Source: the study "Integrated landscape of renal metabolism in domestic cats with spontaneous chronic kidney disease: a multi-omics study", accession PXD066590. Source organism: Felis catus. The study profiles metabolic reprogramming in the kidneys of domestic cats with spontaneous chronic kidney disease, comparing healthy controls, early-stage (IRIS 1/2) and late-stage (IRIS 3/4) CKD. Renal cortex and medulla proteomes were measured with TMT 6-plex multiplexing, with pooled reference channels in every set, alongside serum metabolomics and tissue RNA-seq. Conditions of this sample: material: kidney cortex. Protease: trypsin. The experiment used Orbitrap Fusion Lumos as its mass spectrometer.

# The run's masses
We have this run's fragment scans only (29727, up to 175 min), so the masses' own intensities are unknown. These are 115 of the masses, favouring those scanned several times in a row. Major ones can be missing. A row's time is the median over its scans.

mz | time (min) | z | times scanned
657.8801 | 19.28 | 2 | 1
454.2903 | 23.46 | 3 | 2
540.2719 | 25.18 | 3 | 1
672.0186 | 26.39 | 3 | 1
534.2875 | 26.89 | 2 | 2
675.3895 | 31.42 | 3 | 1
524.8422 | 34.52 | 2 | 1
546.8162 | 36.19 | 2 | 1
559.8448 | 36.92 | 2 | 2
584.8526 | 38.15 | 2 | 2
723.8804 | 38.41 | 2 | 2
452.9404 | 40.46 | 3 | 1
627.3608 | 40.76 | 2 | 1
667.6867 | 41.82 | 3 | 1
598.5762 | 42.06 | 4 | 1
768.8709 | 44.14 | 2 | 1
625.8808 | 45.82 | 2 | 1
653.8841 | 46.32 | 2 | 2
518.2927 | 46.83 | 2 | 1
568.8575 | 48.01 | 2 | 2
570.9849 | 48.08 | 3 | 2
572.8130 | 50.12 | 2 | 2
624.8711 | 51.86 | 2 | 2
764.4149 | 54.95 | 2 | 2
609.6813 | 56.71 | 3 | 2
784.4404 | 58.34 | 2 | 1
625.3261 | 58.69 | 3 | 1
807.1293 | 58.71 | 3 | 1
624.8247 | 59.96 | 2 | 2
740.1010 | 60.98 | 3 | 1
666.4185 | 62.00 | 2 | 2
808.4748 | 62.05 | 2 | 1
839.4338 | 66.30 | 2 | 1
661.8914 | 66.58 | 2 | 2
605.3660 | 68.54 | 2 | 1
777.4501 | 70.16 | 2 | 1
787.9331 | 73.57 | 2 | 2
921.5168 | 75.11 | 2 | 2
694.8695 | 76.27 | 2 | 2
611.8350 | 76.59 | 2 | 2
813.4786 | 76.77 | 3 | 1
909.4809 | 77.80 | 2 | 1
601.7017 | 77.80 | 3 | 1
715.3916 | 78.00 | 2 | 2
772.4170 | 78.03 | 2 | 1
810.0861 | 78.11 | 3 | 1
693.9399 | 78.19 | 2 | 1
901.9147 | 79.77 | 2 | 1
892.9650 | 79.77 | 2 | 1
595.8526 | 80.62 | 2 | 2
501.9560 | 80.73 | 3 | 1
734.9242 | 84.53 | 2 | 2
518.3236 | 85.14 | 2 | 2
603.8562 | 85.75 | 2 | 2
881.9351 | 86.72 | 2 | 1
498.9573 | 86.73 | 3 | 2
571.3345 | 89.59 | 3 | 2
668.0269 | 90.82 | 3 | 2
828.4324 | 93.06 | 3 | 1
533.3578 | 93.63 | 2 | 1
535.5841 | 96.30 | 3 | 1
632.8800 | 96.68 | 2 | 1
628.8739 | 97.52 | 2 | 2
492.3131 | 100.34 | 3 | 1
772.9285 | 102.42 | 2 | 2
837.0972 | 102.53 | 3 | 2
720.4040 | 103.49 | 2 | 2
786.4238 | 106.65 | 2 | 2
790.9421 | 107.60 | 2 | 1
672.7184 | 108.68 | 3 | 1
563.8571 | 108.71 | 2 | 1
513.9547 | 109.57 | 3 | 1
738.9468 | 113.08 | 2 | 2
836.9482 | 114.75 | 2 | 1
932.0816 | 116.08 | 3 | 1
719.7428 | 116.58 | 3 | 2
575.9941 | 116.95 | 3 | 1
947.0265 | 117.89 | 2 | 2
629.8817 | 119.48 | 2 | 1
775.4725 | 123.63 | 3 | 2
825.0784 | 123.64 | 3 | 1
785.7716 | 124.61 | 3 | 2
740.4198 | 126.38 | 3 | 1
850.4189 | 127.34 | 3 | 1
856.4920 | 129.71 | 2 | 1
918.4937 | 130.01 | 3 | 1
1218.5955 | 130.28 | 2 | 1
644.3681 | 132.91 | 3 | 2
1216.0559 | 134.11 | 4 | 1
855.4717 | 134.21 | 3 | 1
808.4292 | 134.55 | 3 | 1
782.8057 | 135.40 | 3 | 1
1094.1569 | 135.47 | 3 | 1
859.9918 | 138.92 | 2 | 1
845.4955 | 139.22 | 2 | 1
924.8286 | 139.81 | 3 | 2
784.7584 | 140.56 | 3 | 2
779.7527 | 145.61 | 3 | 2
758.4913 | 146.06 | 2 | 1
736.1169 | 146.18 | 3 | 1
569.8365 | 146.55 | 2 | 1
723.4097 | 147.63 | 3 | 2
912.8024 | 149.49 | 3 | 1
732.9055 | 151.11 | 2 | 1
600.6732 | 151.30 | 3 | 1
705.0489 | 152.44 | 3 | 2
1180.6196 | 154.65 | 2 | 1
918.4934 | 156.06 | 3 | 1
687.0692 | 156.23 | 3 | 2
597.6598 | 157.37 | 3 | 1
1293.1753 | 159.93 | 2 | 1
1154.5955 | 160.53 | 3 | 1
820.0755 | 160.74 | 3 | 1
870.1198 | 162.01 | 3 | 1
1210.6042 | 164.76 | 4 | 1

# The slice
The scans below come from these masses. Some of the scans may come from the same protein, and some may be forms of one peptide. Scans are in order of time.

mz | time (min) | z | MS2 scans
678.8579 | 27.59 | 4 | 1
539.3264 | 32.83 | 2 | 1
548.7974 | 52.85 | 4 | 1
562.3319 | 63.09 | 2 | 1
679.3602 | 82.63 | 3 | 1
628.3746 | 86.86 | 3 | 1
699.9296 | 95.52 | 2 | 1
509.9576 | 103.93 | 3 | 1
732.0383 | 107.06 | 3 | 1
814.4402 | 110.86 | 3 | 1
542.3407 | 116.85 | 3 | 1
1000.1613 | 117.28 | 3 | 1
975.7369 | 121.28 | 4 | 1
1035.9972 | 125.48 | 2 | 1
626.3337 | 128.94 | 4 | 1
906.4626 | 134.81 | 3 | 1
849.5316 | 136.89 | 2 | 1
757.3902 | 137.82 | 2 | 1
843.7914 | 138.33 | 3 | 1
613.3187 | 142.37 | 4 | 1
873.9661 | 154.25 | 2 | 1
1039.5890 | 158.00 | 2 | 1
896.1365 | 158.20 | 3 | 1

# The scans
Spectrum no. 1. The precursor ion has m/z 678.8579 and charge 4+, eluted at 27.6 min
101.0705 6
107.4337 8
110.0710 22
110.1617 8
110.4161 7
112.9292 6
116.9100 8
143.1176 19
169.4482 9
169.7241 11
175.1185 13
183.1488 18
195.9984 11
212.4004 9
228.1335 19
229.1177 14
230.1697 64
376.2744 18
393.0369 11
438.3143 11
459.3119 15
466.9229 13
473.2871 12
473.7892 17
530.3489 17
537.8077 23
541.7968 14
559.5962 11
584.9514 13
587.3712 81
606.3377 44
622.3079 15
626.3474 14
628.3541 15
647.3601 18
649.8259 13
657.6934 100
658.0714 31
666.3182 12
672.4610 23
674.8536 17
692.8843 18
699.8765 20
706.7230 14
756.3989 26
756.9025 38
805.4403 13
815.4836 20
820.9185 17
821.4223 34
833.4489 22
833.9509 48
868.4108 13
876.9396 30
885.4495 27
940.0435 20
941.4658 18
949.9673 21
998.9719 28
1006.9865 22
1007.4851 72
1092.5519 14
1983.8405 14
Call: K[+229.1629]TAGIDEQENWHEGK[+229.1629]ENIR (99%)
Annotated peaks: y1 = 175.12 | y6^2 = 473.29 | y7^2 = 537.81 | y8^2 = 606.34 | y10^2 = 756.40 | y11^2 = 820.92 | y14^2 = 1006.99 | b2 = 459.31 | b3 = 530.35 | b4 = 587.37 | b6 = 815.48 | b10-NH3^2 = 649.83 | imm. Q = 101.07 | imm. H = 110.07 | tag ion = 230.17 | y10^2 13C = 756.90

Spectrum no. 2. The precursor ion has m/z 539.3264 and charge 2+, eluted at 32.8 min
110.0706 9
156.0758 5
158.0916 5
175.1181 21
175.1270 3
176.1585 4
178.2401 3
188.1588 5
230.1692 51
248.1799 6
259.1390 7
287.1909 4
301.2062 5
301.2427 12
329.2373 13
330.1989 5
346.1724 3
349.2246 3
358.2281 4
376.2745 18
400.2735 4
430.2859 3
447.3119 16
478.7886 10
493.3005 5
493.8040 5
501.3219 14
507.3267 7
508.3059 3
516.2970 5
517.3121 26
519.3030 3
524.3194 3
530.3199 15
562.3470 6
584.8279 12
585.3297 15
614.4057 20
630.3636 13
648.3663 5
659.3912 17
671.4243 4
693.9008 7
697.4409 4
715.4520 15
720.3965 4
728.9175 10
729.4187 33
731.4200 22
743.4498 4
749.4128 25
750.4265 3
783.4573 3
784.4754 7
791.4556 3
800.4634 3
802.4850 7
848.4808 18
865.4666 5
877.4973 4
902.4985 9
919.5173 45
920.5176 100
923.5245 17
Call: [+229.1629]-VTALTSTR (99%)
Annotated peaks: y1 = 175.12 | y6 = 648.37 | y7 = 749.41 | b1 = 329.24 | b2 = 430.29 | b3 = 501.32 | b4 = 614.41 | b5 = 715.45 | b6 = 802.49 | y1-NH3 = 158.09 | y2-NH3 = 259.14 | y3-NH3 = 346.17 | b5-H2O = 697.44 | b6-H2O = 784.48 | a1 = 301.24 | p-H2O^2 = 530.32 | tag ion = 230.17

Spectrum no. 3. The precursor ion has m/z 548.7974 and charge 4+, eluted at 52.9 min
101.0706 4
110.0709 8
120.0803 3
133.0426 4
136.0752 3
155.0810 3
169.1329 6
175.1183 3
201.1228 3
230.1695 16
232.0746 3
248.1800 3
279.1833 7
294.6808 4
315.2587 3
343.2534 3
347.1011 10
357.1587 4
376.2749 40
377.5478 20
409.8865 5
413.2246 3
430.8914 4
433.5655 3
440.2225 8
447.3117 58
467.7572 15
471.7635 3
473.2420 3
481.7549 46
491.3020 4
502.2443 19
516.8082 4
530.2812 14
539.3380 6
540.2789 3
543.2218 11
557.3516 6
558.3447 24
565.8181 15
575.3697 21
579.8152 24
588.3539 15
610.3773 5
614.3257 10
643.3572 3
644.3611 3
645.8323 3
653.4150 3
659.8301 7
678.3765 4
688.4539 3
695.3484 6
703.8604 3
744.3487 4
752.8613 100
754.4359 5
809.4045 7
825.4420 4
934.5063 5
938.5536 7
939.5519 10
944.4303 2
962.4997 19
Call: [+229.1629]-RYEFHPVC[+57.0215]ADLQAK[+229.1629] (99%)
Annotated peaks: y1 = 376.27 | y2 = 447.31 | y3 = 575.37 | y4 = 688.45 | b3 = 678.38 | b4 = 825.44 | b4^2 = 413.22 | b5 = 962.50 | b5^2 = 481.75 | b6^2 = 530.28 | b7^2 = 579.82 | b8^2 = 659.83 | b8^3 = 440.22 | b9^2 = 695.35 | b10^2 = 752.86 | b10^3 = 502.24 | b11^2 = 809.40 | y3-NH3 = 558.34 | b5-NH3^2 = 473.24 | b10-NH3^2 = 744.35 | a5 = 934.51 | internal C[+57.0215]A = 232.07 | internal C[+57.0215]AD = 347.10 | internal PVC[+57.0215] = 357.16 | internal PVC[+57.0215]AD = 543.22 | imm. Q = 101.07 | imm. H = 110.07 | imm. F = 120.08 | imm. C(cam) = 133.04 | imm. Y = 136.08 | tag ion = 230.17

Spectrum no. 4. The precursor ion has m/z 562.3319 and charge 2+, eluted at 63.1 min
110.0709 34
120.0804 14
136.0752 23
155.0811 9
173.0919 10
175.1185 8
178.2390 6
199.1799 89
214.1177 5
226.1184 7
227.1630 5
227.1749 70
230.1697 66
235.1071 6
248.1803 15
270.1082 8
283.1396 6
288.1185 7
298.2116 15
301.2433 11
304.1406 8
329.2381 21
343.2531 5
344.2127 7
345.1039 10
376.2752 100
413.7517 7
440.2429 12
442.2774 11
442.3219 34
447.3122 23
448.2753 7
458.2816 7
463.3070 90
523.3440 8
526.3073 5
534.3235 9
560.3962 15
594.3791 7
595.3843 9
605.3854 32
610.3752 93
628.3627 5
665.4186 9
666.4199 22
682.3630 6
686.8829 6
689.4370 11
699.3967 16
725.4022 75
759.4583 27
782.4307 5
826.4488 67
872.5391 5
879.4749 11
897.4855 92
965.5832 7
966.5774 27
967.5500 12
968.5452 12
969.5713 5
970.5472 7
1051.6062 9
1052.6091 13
Call: LLATDFSK[+229.1629] (99%)
Annotated peaks: y1 = 376.28 | y2 = 463.31 | y3 = 610.38 | y4 = 725.40 | y5 = 826.45 | y6 = 897.49 | b2 = 227.17 | b3 = 298.21 | y6-H2O = 879.47 | y6-H2O^2 = 440.24 | a2 = 199.18 | internal AT-H2O = 155.08 | internal AT = 173.09 | internal FS = 235.11 | internal ATD-H2O = 270.11 | internal ATD = 288.12 | imm. F = 120.08 | tag ion = 230.17

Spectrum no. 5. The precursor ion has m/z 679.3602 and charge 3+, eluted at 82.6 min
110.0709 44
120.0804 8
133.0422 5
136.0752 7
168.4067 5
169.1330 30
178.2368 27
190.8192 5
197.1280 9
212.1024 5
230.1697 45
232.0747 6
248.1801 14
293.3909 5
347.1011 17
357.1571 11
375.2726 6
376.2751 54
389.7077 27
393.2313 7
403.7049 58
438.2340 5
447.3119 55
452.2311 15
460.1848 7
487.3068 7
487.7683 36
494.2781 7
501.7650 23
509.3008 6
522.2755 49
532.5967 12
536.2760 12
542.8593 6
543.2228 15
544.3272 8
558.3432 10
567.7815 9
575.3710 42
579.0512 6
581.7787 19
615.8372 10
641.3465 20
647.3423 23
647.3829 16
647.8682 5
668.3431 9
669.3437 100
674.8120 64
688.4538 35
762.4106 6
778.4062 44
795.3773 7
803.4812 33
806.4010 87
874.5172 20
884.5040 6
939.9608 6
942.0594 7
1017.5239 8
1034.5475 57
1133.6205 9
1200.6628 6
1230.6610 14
Against scan 3, the neutral mass is about 156.10 Da lighter. The peaks in common include that scan's y1, y2, y3 and y4. Moved by the same mass, divided by the ion's charge: that scan's b3 to 522.28 (b2 here), b4 to 669.34 (b3 here), b5 to 806.40 (b4 here), b5^2 to 403.70 (b4^2 here), b6^2 to 452.23 (b5^2 here).
Call: [+229.1629]-YEFHPVC[+57.0215]ADLQAK[+229.1629] (99%)
Annotated peaks: y1 = 376.28 | y2 = 447.31 | y3 = 575.37 | y4 = 688.45 | y5 = 803.48 | y6 = 874.52 | y7 = 1034.55 | y8 = 1133.62 | y9 = 1230.66 | y9^2 = 615.84 | b1 = 393.23 | b2 = 522.28 | b3 = 669.34 | b4 = 806.40 | b4^2 = 403.70 | b5^2 = 452.23 | b6^2 = 501.77 | b7^2 = 581.78 | b9^2 = 674.81 | b11^2 = 795.38 | y3-NH3 = 558.34 | y7-NH3 = 1017.52 | a2 = 494.28 | a3 = 641.35 | a4 = 778.41 | internal PV-CO = 169.13 | internal PV = 197.13 | internal C[+57.0215]A = 232.07 | internal C[+57.0215]AD = 347.10 | internal PVC[+57.0215] = 357.16 | internal C[+57.0215]ADL = 460.18 | internal PVC[+57.0215]AD = 543.22 | imm. H = 110.07 | imm. F = 120.08 | imm. C(cam) = 133.04 | imm. Y = 136.08 | tag ion = 230.17

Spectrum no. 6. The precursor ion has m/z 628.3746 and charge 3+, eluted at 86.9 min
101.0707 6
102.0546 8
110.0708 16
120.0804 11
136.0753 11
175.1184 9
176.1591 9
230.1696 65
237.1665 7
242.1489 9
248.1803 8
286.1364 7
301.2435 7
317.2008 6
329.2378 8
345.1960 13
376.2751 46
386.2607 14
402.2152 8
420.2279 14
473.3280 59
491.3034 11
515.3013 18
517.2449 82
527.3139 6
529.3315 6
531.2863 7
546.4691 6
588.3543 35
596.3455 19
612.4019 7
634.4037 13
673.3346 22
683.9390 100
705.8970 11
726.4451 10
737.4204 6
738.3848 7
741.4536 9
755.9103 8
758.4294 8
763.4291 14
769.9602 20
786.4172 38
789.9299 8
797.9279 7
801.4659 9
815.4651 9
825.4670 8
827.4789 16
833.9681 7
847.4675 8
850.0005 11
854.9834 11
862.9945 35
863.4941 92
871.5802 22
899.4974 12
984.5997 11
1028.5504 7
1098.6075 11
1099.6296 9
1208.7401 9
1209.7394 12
Call: unassigned

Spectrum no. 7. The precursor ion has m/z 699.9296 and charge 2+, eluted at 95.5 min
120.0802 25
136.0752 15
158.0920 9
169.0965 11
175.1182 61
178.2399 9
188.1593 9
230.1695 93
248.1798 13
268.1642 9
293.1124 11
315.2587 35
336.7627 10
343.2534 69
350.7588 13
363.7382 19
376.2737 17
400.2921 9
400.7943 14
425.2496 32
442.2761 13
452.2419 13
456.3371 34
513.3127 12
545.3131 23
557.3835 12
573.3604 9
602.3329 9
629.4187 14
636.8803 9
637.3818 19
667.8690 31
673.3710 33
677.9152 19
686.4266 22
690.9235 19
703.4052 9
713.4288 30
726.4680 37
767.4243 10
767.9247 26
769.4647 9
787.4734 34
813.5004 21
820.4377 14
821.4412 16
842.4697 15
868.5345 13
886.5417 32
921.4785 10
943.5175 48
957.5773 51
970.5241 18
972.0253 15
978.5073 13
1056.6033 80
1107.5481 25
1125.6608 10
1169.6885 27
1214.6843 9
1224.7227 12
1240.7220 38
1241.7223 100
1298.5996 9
Call: [+229.1629]-LLTETVAPAVR (99%)
Annotated peaks: y1 = 175.12 | y4 = 442.28 | y5 = 513.31 | y7 = 713.43 | y8 = 842.47 | y9 = 943.52 | y10 = 1056.60 | b1 = 343.25 | b2 = 456.34 | b3 = 557.38 | b4 = 686.43 | b5 = 787.47 | b6 = 886.54 | b7 = 957.58 | b9 = 1125.66 | y1-NH3 = 158.09 | y4-NH3 = 425.25 | b5-H2O = 769.46 | b6-H2O = 868.53 | a1 = 315.26 | p-H2O^2 = 690.92 | internal AP = 169.10 | internal VAP = 268.16 | tag ion = 230.17

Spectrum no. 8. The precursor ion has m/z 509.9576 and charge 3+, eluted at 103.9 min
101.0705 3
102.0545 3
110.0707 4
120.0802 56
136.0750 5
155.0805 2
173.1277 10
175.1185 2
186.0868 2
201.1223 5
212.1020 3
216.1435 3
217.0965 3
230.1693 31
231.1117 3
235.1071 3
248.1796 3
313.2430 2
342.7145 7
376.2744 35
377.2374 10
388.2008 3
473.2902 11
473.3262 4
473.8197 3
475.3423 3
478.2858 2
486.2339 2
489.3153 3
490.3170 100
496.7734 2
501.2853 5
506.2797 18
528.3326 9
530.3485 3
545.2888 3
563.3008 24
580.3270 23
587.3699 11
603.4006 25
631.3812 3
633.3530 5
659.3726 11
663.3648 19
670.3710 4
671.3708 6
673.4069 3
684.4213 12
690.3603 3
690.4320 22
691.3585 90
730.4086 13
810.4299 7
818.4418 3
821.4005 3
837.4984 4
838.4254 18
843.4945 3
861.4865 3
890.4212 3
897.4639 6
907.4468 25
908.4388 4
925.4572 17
Call: [+229.1629]-FEGQFSINK[+229.1629] (99%)
Annotated peaks: y1 = 376.27 | y2 = 490.32 | y3 = 603.40 | y4 = 690.43 | y5 = 837.50 | b1 = 377.24 | b2 = 506.28 | b3 = 563.30 | b4 = 691.36 | b5 = 838.43 | b6 = 925.46 | y2-NH3 = 473.29 | y4-NH3 = 673.41 | b3-H2O = 545.29 | b5-NH3 = 821.40 | b6-H2O = 907.45 | b6-NH3 = 908.44 | a2 = 478.29 | a4 = 663.36 | a5 = 810.43 | a6 = 897.46 | internal SI-CO = 173.13 | internal GQ = 186.09 | internal SI = 201.12 | internal FS-H2O = 217.10 | internal FS = 235.11 | imm. Q = 101.07 | imm. E = 102.05 | imm. F = 120.08 | tag ion = 230.17

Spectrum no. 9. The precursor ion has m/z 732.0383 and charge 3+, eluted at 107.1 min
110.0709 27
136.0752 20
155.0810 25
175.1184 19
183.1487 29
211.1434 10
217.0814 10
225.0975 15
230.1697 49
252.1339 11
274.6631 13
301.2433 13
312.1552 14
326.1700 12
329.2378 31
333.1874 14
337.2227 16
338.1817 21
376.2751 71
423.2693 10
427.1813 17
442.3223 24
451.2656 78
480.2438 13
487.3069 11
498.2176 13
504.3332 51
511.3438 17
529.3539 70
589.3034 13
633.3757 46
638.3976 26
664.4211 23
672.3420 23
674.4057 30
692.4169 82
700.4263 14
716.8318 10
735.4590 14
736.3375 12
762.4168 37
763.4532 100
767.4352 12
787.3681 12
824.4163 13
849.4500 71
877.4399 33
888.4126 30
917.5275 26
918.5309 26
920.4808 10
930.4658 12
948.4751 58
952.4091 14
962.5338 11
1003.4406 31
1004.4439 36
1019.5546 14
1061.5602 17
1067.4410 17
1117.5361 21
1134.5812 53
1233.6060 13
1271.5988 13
Call: [+229.1629]-VLSYAPGPLDTDM[+15.9949]QQSAR (99%)
Annotated peaks: y1 = 175.12 | y3 = 333.19 | y5 = 589.30 | y6 = 736.34 | y8 = 952.41 | y9 = 1067.44 | b1 = 329.24 | b2 = 442.32 | b3 = 529.35 | b4 = 692.42 | b5 = 763.45 | b7 = 917.53 | y6-CH4SO = 672.34 | y7-CH4SO = 787.37 | y8-CH4SO = 888.41 | y9-CH4SO = 1003.44 | b3-H2O = 511.34 | b4-H2O = 674.41 | a1 = 301.24 | a4 = 664.42 | a5 = 735.46 | internal PGP = 252.13 | internal PLD = 326.17 | internal PGPLD = 480.24 | imm. Y = 136.08 | tag ion = 230.17 | b7 13C = 918.53 | y9-CH4SO 13C = 1004.44

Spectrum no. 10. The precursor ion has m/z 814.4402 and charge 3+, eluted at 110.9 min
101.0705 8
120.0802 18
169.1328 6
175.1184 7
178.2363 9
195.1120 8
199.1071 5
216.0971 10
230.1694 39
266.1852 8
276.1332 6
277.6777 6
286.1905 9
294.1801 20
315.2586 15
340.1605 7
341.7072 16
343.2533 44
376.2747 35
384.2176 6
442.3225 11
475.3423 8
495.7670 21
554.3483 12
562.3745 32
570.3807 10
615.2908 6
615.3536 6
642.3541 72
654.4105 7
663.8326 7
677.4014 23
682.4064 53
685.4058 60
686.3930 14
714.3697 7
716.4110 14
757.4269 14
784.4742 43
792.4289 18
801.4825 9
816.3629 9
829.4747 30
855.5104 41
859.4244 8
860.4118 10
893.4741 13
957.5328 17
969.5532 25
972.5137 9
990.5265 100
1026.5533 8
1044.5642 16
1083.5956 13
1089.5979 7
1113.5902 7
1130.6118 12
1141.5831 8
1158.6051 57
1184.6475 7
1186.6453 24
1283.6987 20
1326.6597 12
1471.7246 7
Call: [+229.1629]-IPNQFQSNPPVPTDDSVK[+229.1629] (99%)
Annotated peaks: y1 = 376.27 | y2 = 475.34 | y3 = 562.37 | y4 = 677.40 | y5 = 792.43 | y6 = 893.47 | y7 = 990.53 | y7^2 = 495.77 | y8 = 1089.60 | y9 = 1186.65 | y10 = 1283.70 | y10^2 = 642.35 | b1 = 343.25 | b3 = 554.35 | b4 = 682.41 | b5 = 829.47 | b6 = 957.53 | b7 = 1044.56 | b8 = 1158.61 | y7-H2O = 972.51 | b7-H2O = 1026.55 | b8-NH3 = 1141.58 | a1 = 315.26 | a4 = 654.41 | a5 = 801.48 | a8 = 1130.61 | internal PP = 195.11 | internal PT = 199.11 | internal QS = 216.10 | internal QF = 276.13 | internal PPV = 294.18 | internal PNQ = 340.16 | internal PNQFQ = 615.29 | imm. Q = 101.07 | imm. F = 120.08 | tag ion = 230.17

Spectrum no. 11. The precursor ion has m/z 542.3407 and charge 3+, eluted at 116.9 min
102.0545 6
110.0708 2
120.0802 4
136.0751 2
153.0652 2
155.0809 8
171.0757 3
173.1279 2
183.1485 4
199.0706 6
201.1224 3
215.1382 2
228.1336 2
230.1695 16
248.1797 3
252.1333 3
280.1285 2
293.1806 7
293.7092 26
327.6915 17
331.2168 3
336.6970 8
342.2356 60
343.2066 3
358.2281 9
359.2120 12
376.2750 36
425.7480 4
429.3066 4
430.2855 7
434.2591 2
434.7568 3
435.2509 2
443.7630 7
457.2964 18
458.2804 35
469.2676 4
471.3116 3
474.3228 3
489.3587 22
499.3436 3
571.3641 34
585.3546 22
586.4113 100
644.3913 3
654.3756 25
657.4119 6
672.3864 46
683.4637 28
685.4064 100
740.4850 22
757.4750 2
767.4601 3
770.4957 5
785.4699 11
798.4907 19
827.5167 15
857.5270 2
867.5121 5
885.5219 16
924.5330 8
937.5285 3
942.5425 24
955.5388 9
Call: [+229.1629]-EVLNISGPPLK[+229.1629] (99%)
Annotated peaks: y1 = 376.28 | y2 = 489.36 | y3 = 586.41 | y3^2 = 293.71 | y4 = 683.46 | y4^2 = 342.24 | y5 = 740.49 | y6 = 827.52 | b1 = 359.21 | b2 = 458.28 | b3 = 571.36 | b4 = 685.41 | b5 = 798.49 | b6 = 885.52 | b7 = 942.54 | b6-H2O = 867.51 | b7-H2O = 924.53 | a1 = 331.22 | a2 = 430.29 | a4 = 657.41 | a5 = 770.50 | a6 = 857.53 | internal GP = 155.08 | internal IS-CO = 173.13 | internal IS = 201.12 | internal LN = 228.13 | internal GPP = 252.13 | imm. E = 102.05 | tag ion = 230.17

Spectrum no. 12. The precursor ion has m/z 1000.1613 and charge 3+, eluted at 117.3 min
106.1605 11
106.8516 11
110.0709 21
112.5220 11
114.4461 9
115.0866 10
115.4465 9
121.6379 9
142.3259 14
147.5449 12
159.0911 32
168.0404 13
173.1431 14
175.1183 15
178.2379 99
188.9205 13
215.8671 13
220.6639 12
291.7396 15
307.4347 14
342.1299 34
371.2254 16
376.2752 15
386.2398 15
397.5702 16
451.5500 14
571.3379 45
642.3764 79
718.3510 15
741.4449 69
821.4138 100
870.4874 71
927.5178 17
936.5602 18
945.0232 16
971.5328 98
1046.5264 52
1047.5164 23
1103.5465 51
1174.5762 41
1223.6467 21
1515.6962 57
Call: [+229.1629]-AAAQAVETPGWTAPEDAGPQPGSYEIR (90%)
Annotated peaks: y1 = 175.12 | y7 = 821.41 | y9 = 1046.53 | y10 = 1103.55 | y11 = 1174.58 | y14 = 1515.70 | b4 = 571.34 | b5 = 642.38 | b6 = 741.44 | b7 = 870.49 | b8 = 971.53 | internal PED = 342.13 | imm. W = 159.09

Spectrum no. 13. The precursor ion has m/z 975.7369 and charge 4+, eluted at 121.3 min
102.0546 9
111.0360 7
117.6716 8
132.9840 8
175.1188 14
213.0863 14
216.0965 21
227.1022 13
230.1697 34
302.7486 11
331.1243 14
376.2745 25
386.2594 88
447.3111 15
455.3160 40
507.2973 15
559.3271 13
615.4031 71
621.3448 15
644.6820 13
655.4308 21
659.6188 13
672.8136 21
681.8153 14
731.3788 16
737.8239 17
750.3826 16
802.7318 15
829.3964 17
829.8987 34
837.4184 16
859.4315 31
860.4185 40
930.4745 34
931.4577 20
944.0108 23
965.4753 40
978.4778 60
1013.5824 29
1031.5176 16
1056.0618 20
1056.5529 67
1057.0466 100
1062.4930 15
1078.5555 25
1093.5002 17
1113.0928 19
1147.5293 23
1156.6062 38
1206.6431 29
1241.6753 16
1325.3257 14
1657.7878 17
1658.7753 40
Call: [+229.1629]-EYVESQLQSTEPGAPEAVEPSEAPMPATEPAAK[+229.1629] selected as M+1 (90%)
Annotated peaks: y1 = 376.27 | y2 = 447.31 | y4 = 615.40 | y8 = 1013.58 | y8^2 = 507.30 | y10 = 1241.68 | b3 = 621.34 | b4 = 750.38 | b5 = 837.42 | b6 = 965.48 | b7 = 1078.56 | imm. E = 102.05 | tag ion = 230.17

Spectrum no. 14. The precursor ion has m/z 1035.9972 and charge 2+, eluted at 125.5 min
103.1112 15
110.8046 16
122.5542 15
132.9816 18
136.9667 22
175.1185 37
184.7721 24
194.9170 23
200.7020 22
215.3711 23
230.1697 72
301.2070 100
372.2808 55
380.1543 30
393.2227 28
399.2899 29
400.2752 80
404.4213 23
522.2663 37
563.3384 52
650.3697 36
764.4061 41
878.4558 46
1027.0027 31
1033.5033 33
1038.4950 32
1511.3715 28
Call: [+229.1629]-AVYSNNC[+57.0215]PVWEEAFR (99%)
Annotated peaks: y1 = 175.12 | y3 = 393.22 | y4 = 522.27 | y8 = 1033.50 | b1 = 301.21 | b2 = 400.28 | b3 = 563.34 | b4 = 650.37 | b5 = 764.41 | b6 = 878.46 | b7 = 1038.50 | a2 = 372.28 | tag ion = 230.17

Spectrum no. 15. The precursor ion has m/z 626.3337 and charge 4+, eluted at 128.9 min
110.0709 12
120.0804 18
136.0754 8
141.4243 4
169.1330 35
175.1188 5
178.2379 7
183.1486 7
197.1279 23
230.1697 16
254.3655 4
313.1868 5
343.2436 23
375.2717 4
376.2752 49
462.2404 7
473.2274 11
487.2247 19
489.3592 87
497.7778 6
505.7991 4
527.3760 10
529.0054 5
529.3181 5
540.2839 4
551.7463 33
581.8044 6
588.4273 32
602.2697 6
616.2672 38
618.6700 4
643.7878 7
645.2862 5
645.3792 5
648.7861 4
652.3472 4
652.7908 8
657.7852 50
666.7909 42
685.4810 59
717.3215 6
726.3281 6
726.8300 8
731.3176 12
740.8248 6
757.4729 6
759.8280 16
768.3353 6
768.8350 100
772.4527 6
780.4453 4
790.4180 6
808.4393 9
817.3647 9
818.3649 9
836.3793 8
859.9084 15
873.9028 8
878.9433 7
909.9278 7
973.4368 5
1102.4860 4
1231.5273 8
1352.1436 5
Call: [+229.1629]-DMLC[+57.0215]SHEETFGPLAPVIK[+229.1629] (99%)
Annotated peaks: y1 = 376.28 | y2 = 489.36 | y3 = 588.43 | y4 = 685.48 | y4^2 = 343.24 | y17^4 = 540.28 | b5 = 836.38 | b6 = 973.44 | b6^2 = 487.22 | b7 = 1102.49 | b7^2 = 551.75 | b8 = 1231.53 | b8^2 = 616.27 | b9^2 = 666.79 | b11^2 = 768.84 | b12^2 = 817.36 | b13^2 = 873.90 | b5-H2O = 818.36 | b9-H2O^2 = 657.79 | b10-H2O^2 = 731.32 | b11-H2O^2 = 759.83 | internal PV-CO = 169.13 | internal PV = 197.13 | imm. H = 110.07 | imm. F = 120.08 | tag ion = 230.17

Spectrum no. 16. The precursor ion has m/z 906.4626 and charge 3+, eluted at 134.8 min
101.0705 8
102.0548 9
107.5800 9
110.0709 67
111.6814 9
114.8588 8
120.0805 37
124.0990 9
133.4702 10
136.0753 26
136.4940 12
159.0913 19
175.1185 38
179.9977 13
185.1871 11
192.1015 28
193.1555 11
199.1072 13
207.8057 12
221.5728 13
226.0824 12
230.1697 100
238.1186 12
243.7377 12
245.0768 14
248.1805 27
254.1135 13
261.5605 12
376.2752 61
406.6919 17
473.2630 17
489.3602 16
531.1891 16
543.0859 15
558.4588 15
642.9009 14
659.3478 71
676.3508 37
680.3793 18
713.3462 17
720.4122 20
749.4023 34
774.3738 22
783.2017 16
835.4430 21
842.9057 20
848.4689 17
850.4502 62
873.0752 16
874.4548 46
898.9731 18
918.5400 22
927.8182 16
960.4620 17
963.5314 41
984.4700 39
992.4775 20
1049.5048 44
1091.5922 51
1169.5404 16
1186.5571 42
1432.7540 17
Call: [+229.1629]-LSFGDTLQVQNVHGAFN[+0.9840]ALGGADR (99%)
Annotated peaks: y1 = 175.12 | y5^2 = 238.12 | y7 = 659.35 | y8 = 774.37 | y10 = 992.48 | y11 = 1049.50 | y12 = 1186.56 | b5 = 749.40 | b6 = 850.45 | b7 = 963.53 | b8 = 1091.59 | b11 = 1432.75 | b15^2 = 898.97 | y12-NH3 = 1169.54 | imm. Q = 101.07 | imm. H = 110.07 | imm. F = 120.08 | tag ion = 230.17

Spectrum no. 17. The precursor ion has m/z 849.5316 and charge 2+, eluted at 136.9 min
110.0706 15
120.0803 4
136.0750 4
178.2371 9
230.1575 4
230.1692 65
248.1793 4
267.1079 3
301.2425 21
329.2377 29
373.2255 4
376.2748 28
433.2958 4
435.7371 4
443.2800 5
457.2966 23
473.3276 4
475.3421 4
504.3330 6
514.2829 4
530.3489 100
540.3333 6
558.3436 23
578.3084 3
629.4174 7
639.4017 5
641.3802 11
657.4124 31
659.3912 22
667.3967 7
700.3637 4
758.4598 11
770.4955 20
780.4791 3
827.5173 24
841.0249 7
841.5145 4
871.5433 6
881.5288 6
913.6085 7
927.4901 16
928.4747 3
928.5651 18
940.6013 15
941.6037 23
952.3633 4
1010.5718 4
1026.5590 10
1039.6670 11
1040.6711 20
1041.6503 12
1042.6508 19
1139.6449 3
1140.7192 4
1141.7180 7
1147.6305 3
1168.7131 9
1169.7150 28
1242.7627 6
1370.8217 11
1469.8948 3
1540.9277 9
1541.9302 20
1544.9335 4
Call: [+229.1629]-VQTVLGLVEPGK[+229.1629] (99%)
Annotated peaks: y1 = 376.27 | y2 = 433.30 | y3 = 530.35 | y4 = 659.39 | y5 = 758.46 | y6 = 871.54 | y7 = 928.57 | y8 = 1041.65 | y9 = 1140.72 | b1 = 329.24 | b2 = 457.30 | b3 = 558.34 | b4 = 657.41 | b5 = 770.50 | b6 = 827.52 | b7 = 940.60 | b8 = 1039.67 | b9 = 1168.71 | y4-H2O = 641.38 | b3-H2O = 540.33 | b4-H2O = 639.40 | a1 = 301.24 | a4 = 629.42 | p-NH3^2 = 841.02 | tag ion = 230.17

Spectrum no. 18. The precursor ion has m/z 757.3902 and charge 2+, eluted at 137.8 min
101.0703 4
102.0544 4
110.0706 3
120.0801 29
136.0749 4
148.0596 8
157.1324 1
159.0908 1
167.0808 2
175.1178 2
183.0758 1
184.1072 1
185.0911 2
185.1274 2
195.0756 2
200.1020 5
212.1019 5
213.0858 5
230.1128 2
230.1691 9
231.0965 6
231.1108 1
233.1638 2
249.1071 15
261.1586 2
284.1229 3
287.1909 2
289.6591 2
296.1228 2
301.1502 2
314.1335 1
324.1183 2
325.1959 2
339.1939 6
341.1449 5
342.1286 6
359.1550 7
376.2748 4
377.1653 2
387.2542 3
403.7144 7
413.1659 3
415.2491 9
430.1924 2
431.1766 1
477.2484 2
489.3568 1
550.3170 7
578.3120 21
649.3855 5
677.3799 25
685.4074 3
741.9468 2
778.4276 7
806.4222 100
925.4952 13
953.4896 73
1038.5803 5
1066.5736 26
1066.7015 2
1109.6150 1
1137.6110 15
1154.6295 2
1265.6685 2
Call: [+229.1629]-GQYVEFLAQTE (99%)
Annotated peaks: y1 = 148.06 | y2 = 249.11 | y3 = 377.17 | b1 = 287.19 | b2 = 415.25 | b3 = 578.31 | b4 = 677.38 | b5 = 806.42 | b6 = 953.49 | b7 = 1066.57 | b8 = 1137.61 | b9 = 1265.67 | y2-H2O = 231.10 | y3-H2O = 359.16 | y4-H2O = 430.19 | y4-NH3 = 431.18 | a2 = 387.25 | a3 = 550.32 | a4 = 649.39 | a5 = 778.43 | a6 = 925.50 | a7 = 1038.58 | a8 = 1109.62 | internal LA-CO = 157.13 | internal LA = 185.13 | internal AQ = 200.10 | internal QT-H2O = 212.10 | internal QT = 230.11 | internal FL-CO = 233.16 | internal FL = 261.16 | internal AQT = 301.15 | imm. Q = 101.07 | imm. E = 102.05 | imm. F = 120.08 | imm. Y = 136.07 | tag ion = 230.17

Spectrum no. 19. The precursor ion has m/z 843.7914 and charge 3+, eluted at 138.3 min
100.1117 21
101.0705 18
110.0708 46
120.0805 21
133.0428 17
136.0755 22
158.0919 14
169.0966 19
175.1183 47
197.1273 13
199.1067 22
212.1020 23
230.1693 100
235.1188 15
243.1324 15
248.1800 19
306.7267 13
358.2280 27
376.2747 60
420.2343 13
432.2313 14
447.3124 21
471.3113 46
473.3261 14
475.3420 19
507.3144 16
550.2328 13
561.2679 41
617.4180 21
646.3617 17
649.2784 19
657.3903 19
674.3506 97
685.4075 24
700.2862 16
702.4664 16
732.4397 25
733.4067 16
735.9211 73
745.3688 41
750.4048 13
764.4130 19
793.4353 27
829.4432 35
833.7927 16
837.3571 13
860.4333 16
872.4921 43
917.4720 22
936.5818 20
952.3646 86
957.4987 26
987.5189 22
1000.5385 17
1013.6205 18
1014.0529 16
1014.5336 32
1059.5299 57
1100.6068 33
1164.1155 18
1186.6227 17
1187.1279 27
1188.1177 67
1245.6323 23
Call: [+229.1629]-GALWGTEDITRLDAAGGLQSLR (99%)
Annotated peaks: y1 = 175.12 | y9 = 872.49 | y10 = 987.52 | y11 = 1100.61 | y14^2 = 735.92 | y15^2 = 793.44 | b2 = 358.23 | b3 = 471.31 | b4 = 657.39 | b8 = 1059.53 | b13^2 = 829.44 | b17^2 = 957.50 | y1-NH3 = 158.09 | imm. Q = 101.07 | tag ion = 230.17

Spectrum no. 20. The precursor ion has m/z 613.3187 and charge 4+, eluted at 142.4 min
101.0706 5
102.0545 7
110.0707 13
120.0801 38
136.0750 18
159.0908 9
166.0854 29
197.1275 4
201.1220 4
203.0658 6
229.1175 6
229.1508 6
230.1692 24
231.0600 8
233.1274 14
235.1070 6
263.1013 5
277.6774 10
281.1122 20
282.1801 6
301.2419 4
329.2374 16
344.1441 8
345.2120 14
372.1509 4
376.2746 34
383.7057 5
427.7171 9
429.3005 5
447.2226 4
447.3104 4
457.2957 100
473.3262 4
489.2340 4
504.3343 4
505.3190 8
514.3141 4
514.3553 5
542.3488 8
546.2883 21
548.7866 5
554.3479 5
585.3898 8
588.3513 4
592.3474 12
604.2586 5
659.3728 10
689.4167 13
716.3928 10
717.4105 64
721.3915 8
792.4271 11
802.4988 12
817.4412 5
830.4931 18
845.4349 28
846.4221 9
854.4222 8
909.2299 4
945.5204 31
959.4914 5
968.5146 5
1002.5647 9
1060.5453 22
Call: [+229.1629]-C[+57.0215]GVIGEIGC[+57.0215]SWPLAESEK[+229.1629] (99%)
Annotated peaks: y1 = 376.27 | y2 = 505.32 | y3 = 592.35 | y4 = 721.39 | y5 = 792.43 | y7 = 1002.56 | b2 = 447.22 | b3 = 546.29 | b4 = 659.37 | b5 = 716.39 | b6 = 845.43 | a6 = 817.44 | internal PLA = 282.18 | imm. E = 102.05 | imm. W = 159.09 | tag ion = 230.17

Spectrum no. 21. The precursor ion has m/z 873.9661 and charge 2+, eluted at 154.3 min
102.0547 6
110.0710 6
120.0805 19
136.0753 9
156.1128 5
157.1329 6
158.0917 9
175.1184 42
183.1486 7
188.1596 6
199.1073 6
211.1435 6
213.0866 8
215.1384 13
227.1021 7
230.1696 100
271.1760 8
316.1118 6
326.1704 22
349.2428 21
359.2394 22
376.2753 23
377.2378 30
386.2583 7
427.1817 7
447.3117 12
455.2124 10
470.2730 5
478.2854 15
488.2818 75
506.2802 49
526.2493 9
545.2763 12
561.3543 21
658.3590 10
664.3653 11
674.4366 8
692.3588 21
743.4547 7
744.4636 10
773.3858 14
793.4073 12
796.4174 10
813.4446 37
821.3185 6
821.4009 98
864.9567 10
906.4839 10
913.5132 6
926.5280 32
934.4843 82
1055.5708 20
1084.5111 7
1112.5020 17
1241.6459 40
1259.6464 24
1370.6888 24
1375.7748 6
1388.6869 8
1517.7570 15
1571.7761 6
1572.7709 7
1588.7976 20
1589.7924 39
Call: [+229.1629]-FEWELPLDEALR (99%)
Annotated peaks: y1 = 175.12 | y3 = 359.24 | y4 = 488.28 | y7 = 813.44 | y8 = 926.53 | y9 = 1055.57 | y10 = 1241.65 | y11 = 1370.69 | b1 = 377.24 | b2 = 506.28 | b3 = 692.36 | b4 = 821.40 | b5 = 934.48 | b8 = 1259.65 | b9 = 1388.69 | y1-NH3 = 158.09 | y2-NH3 = 271.18 | y4-H2O = 470.27 | y7-NH3 = 796.42 | a1 = 349.24 | a2 = 478.29 | a3 = 664.37 | a4 = 793.41 | a5 = 906.48 | p-H2O^2 = 864.96 | internal LP-CO = 183.15 | internal LP = 211.14 | internal DEA = 316.11 | internal PLD = 326.17 | internal PLDE = 455.21 | internal PLDEA = 526.25 | imm. E = 102.05 | imm. F = 120.08 | tag ion = 230.17

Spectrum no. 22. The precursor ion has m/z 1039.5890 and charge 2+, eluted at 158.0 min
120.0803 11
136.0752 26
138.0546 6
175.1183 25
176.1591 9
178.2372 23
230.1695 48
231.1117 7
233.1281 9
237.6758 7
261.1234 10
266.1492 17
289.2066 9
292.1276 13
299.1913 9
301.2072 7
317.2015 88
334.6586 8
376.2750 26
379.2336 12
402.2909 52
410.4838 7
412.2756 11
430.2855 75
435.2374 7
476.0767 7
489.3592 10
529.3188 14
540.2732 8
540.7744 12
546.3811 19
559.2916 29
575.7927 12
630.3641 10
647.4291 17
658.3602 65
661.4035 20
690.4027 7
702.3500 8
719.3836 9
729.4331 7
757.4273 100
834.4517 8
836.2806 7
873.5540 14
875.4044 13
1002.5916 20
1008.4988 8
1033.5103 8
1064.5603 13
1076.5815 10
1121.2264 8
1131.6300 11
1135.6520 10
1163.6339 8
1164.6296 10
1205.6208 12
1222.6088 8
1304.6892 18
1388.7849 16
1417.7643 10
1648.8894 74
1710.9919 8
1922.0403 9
Call: [+229.1629]-SIPYGSLEEVIPYLIR (99%)
Annotated peaks: y1 = 175.12 | y5 = 661.40 | y7 = 873.55 | y8 = 1002.59 | y9 = 1131.63 | y12 = 1388.78 | y14 = 1648.89 | b1 = 317.20 | b2 = 430.29 | b4 = 690.40 | b6 = 834.45 | b8 = 1076.58 | b9 = 1205.62 | b10 = 1304.69 | b11 = 1417.76 | b2-H2O = 412.28 | a1 = 289.21 | a2 = 402.29 | internal PY-CO = 233.13 | internal PY = 261.12 | imm. Y = 136.08 | tag ion = 230.17
Another precursor seems to contribute: [+229.1629]-AEEVVPPALYQFSQYVC[+57.0215]EQTGLK[+229.1629] (3+), giving y1 = 376.28 | y2 = 489.36 | y3 = 546.38 | b3 = 559.29 | y4 = 647.43 | b4 = 658.36 | b5 = 757.43 | y7 = 1064.56 | b9 = 1135.65

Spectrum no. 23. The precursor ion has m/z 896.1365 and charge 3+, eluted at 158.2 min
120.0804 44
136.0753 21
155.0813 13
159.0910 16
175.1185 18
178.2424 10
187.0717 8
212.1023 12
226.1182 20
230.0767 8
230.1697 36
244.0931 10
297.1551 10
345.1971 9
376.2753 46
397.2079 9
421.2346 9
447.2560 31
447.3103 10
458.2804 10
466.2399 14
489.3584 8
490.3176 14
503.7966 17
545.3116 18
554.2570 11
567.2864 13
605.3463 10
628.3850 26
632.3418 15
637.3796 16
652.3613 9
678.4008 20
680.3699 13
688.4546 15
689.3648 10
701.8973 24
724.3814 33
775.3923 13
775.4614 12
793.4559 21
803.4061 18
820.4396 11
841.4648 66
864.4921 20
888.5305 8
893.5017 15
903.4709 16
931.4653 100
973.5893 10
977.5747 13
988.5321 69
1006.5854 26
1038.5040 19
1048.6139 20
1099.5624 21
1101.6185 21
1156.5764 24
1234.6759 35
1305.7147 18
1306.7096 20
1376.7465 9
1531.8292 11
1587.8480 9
Call: [+229.1629]-DLSSGNQPAGPGAAGEALALLTSFGR (99%)
Annotated peaks: y1 = 175.12 | y4 = 466.24 | y5 = 567.29 | y6 = 680.37 | y7 = 793.46 | y8 = 864.49 | y9 = 977.57 | y10 = 1048.61 | y12 = 1234.68 | y13 = 1305.71 | y14 = 1376.75 | y17 = 1587.85 | b1 = 345.20 | b2 = 458.28 | b3 = 545.31 | b4 = 632.34 | b5 = 689.36 | b6 = 803.41 | b7 = 931.47 | b9 = 1099.56 | b10 = 1156.58 | a7 = 903.47 | internal GPG = 212.10 | internal PAG = 226.12 | internal QPA = 297.16 | imm. F = 120.08 | tag ion = 230.17 | y13 13C = 1306.71

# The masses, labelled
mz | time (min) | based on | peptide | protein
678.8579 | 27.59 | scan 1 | K[+229.1629]TAGIDEQENWHEGK[+229.1629]ENIR | LAP3
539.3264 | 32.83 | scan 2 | [+229.1629]-VTALTSTR | PRODH2
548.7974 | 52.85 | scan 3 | [+229.1629]-RYEFHPVC[+57.0215]ADLQAK[+229.1629] | CHCHD3
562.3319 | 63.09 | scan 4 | LLATDFSK[+229.1629] | AMBP
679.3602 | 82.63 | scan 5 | [+229.1629]-YEFHPVC[+57.0215]ADLQAK[+229.1629] | CHCHD3
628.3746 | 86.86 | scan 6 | not assigned | -
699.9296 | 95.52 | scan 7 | [+229.1629]-LLTETVAPAVR | ESYT1
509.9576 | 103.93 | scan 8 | [+229.1629]-FEGQFSINK[+229.1629] | ERGIC1
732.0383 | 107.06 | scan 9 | [+229.1629]-VLSYAPGPLDTDM[+15.9949]QQSAR | SPR
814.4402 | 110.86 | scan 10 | [+229.1629]-IPNQFQSNPPVPTDDSVK[+229.1629] | HEBP1
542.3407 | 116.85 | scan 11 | [+229.1629]-EVLNISGPPLK[+229.1629] | LAP3
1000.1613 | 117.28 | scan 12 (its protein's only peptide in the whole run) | [+229.1629]-AAAQAVETPGWTAPEDAGPQPGSYEIR | HEBP2 (rests on one peptide)
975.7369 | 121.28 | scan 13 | [+229.1629]-EYVESQLQSTEPGAPEAVEPSEAPMPATEPAAK[+229.1629] selected as M+1 | TXNDC5
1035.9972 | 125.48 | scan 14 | [+229.1629]-AVYSNNC[+57.0215]PVWEEAFR | ESYT1
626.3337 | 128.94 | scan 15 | [+229.1629]-DMLC[+57.0215]SHEETFGPLAPVIK[+229.1629] | ALDH5A1
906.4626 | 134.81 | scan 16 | [+229.1629]-LSFGDTLQVQNVHGAFN[+0.9840]ALGGADR | ERGIC1
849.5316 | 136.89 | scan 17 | [+229.1629]-VQTVLGLVEPGK[+229.1629] | PTER
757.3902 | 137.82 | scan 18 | [+229.1629]-GQYVEFLAQTE | ADI1
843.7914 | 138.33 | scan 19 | [+229.1629]-GALWGTEDITRLDAAGGLQSLR | Aspartate dehydrogenase domain-containing protein (A0ABI8AKY7)
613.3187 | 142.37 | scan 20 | [+229.1629]-C[+57.0215]GVIGEIGC[+57.0215]SWPLAESEK[+229.1629] | PTER
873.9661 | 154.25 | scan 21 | [+229.1629]-FEWELPLDEALR | ESYT1
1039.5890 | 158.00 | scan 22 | [+229.1629]-SIPYGSLEEVIPYLIR | PRODH2
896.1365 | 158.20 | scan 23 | [+229.1629]-DLSSGNQPAGPGAAGEALALLTSFGR | ESYT1

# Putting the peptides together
- Scans 1 and 11: 2 peptides of Cytosol aminopeptidase (LAP3, A0ABI7ZFA4). These scans cover residues 69-79 and 104-122 of its 519 residues.
- Scans 2 and 22: 2 peptides of Proline dehydrogenase (PRODH2, A0ABI7WY15). These scans cover residues 162-169 and 410-425 of its 461 residues.
- Scans 3 and 5: 2 peptides of Coiled-coil-helix-coiled-coil-helix domain containing 3 (CHCHD3, A0ABI7WKS1). These scans cover residues 181-194 of its 232 residues.
- Scans 7, 14, 21 and 23: 4 peptides of Extended synaptotagmin 1 (ESYT1, A0ABI7ZPZ3). These scans cover residues 35-60, 160-170, 516-530 and 1041-1052 of its 1100 residues.
- Scans 8 and 16: 2 peptides of Endoplasmic reticulum-Golgi intermediate compartment protein (ERGIC1, A0ABI7YZG3). These scans cover residues 155-163 and 191-214 of its 408 residues.
- Scans 17 and 20: 2 peptides of N-acetyltaurine hydrolase (PTER, A0ABI7YS32). These scans cover residues 23-34 and 179-196 of its 364 residues.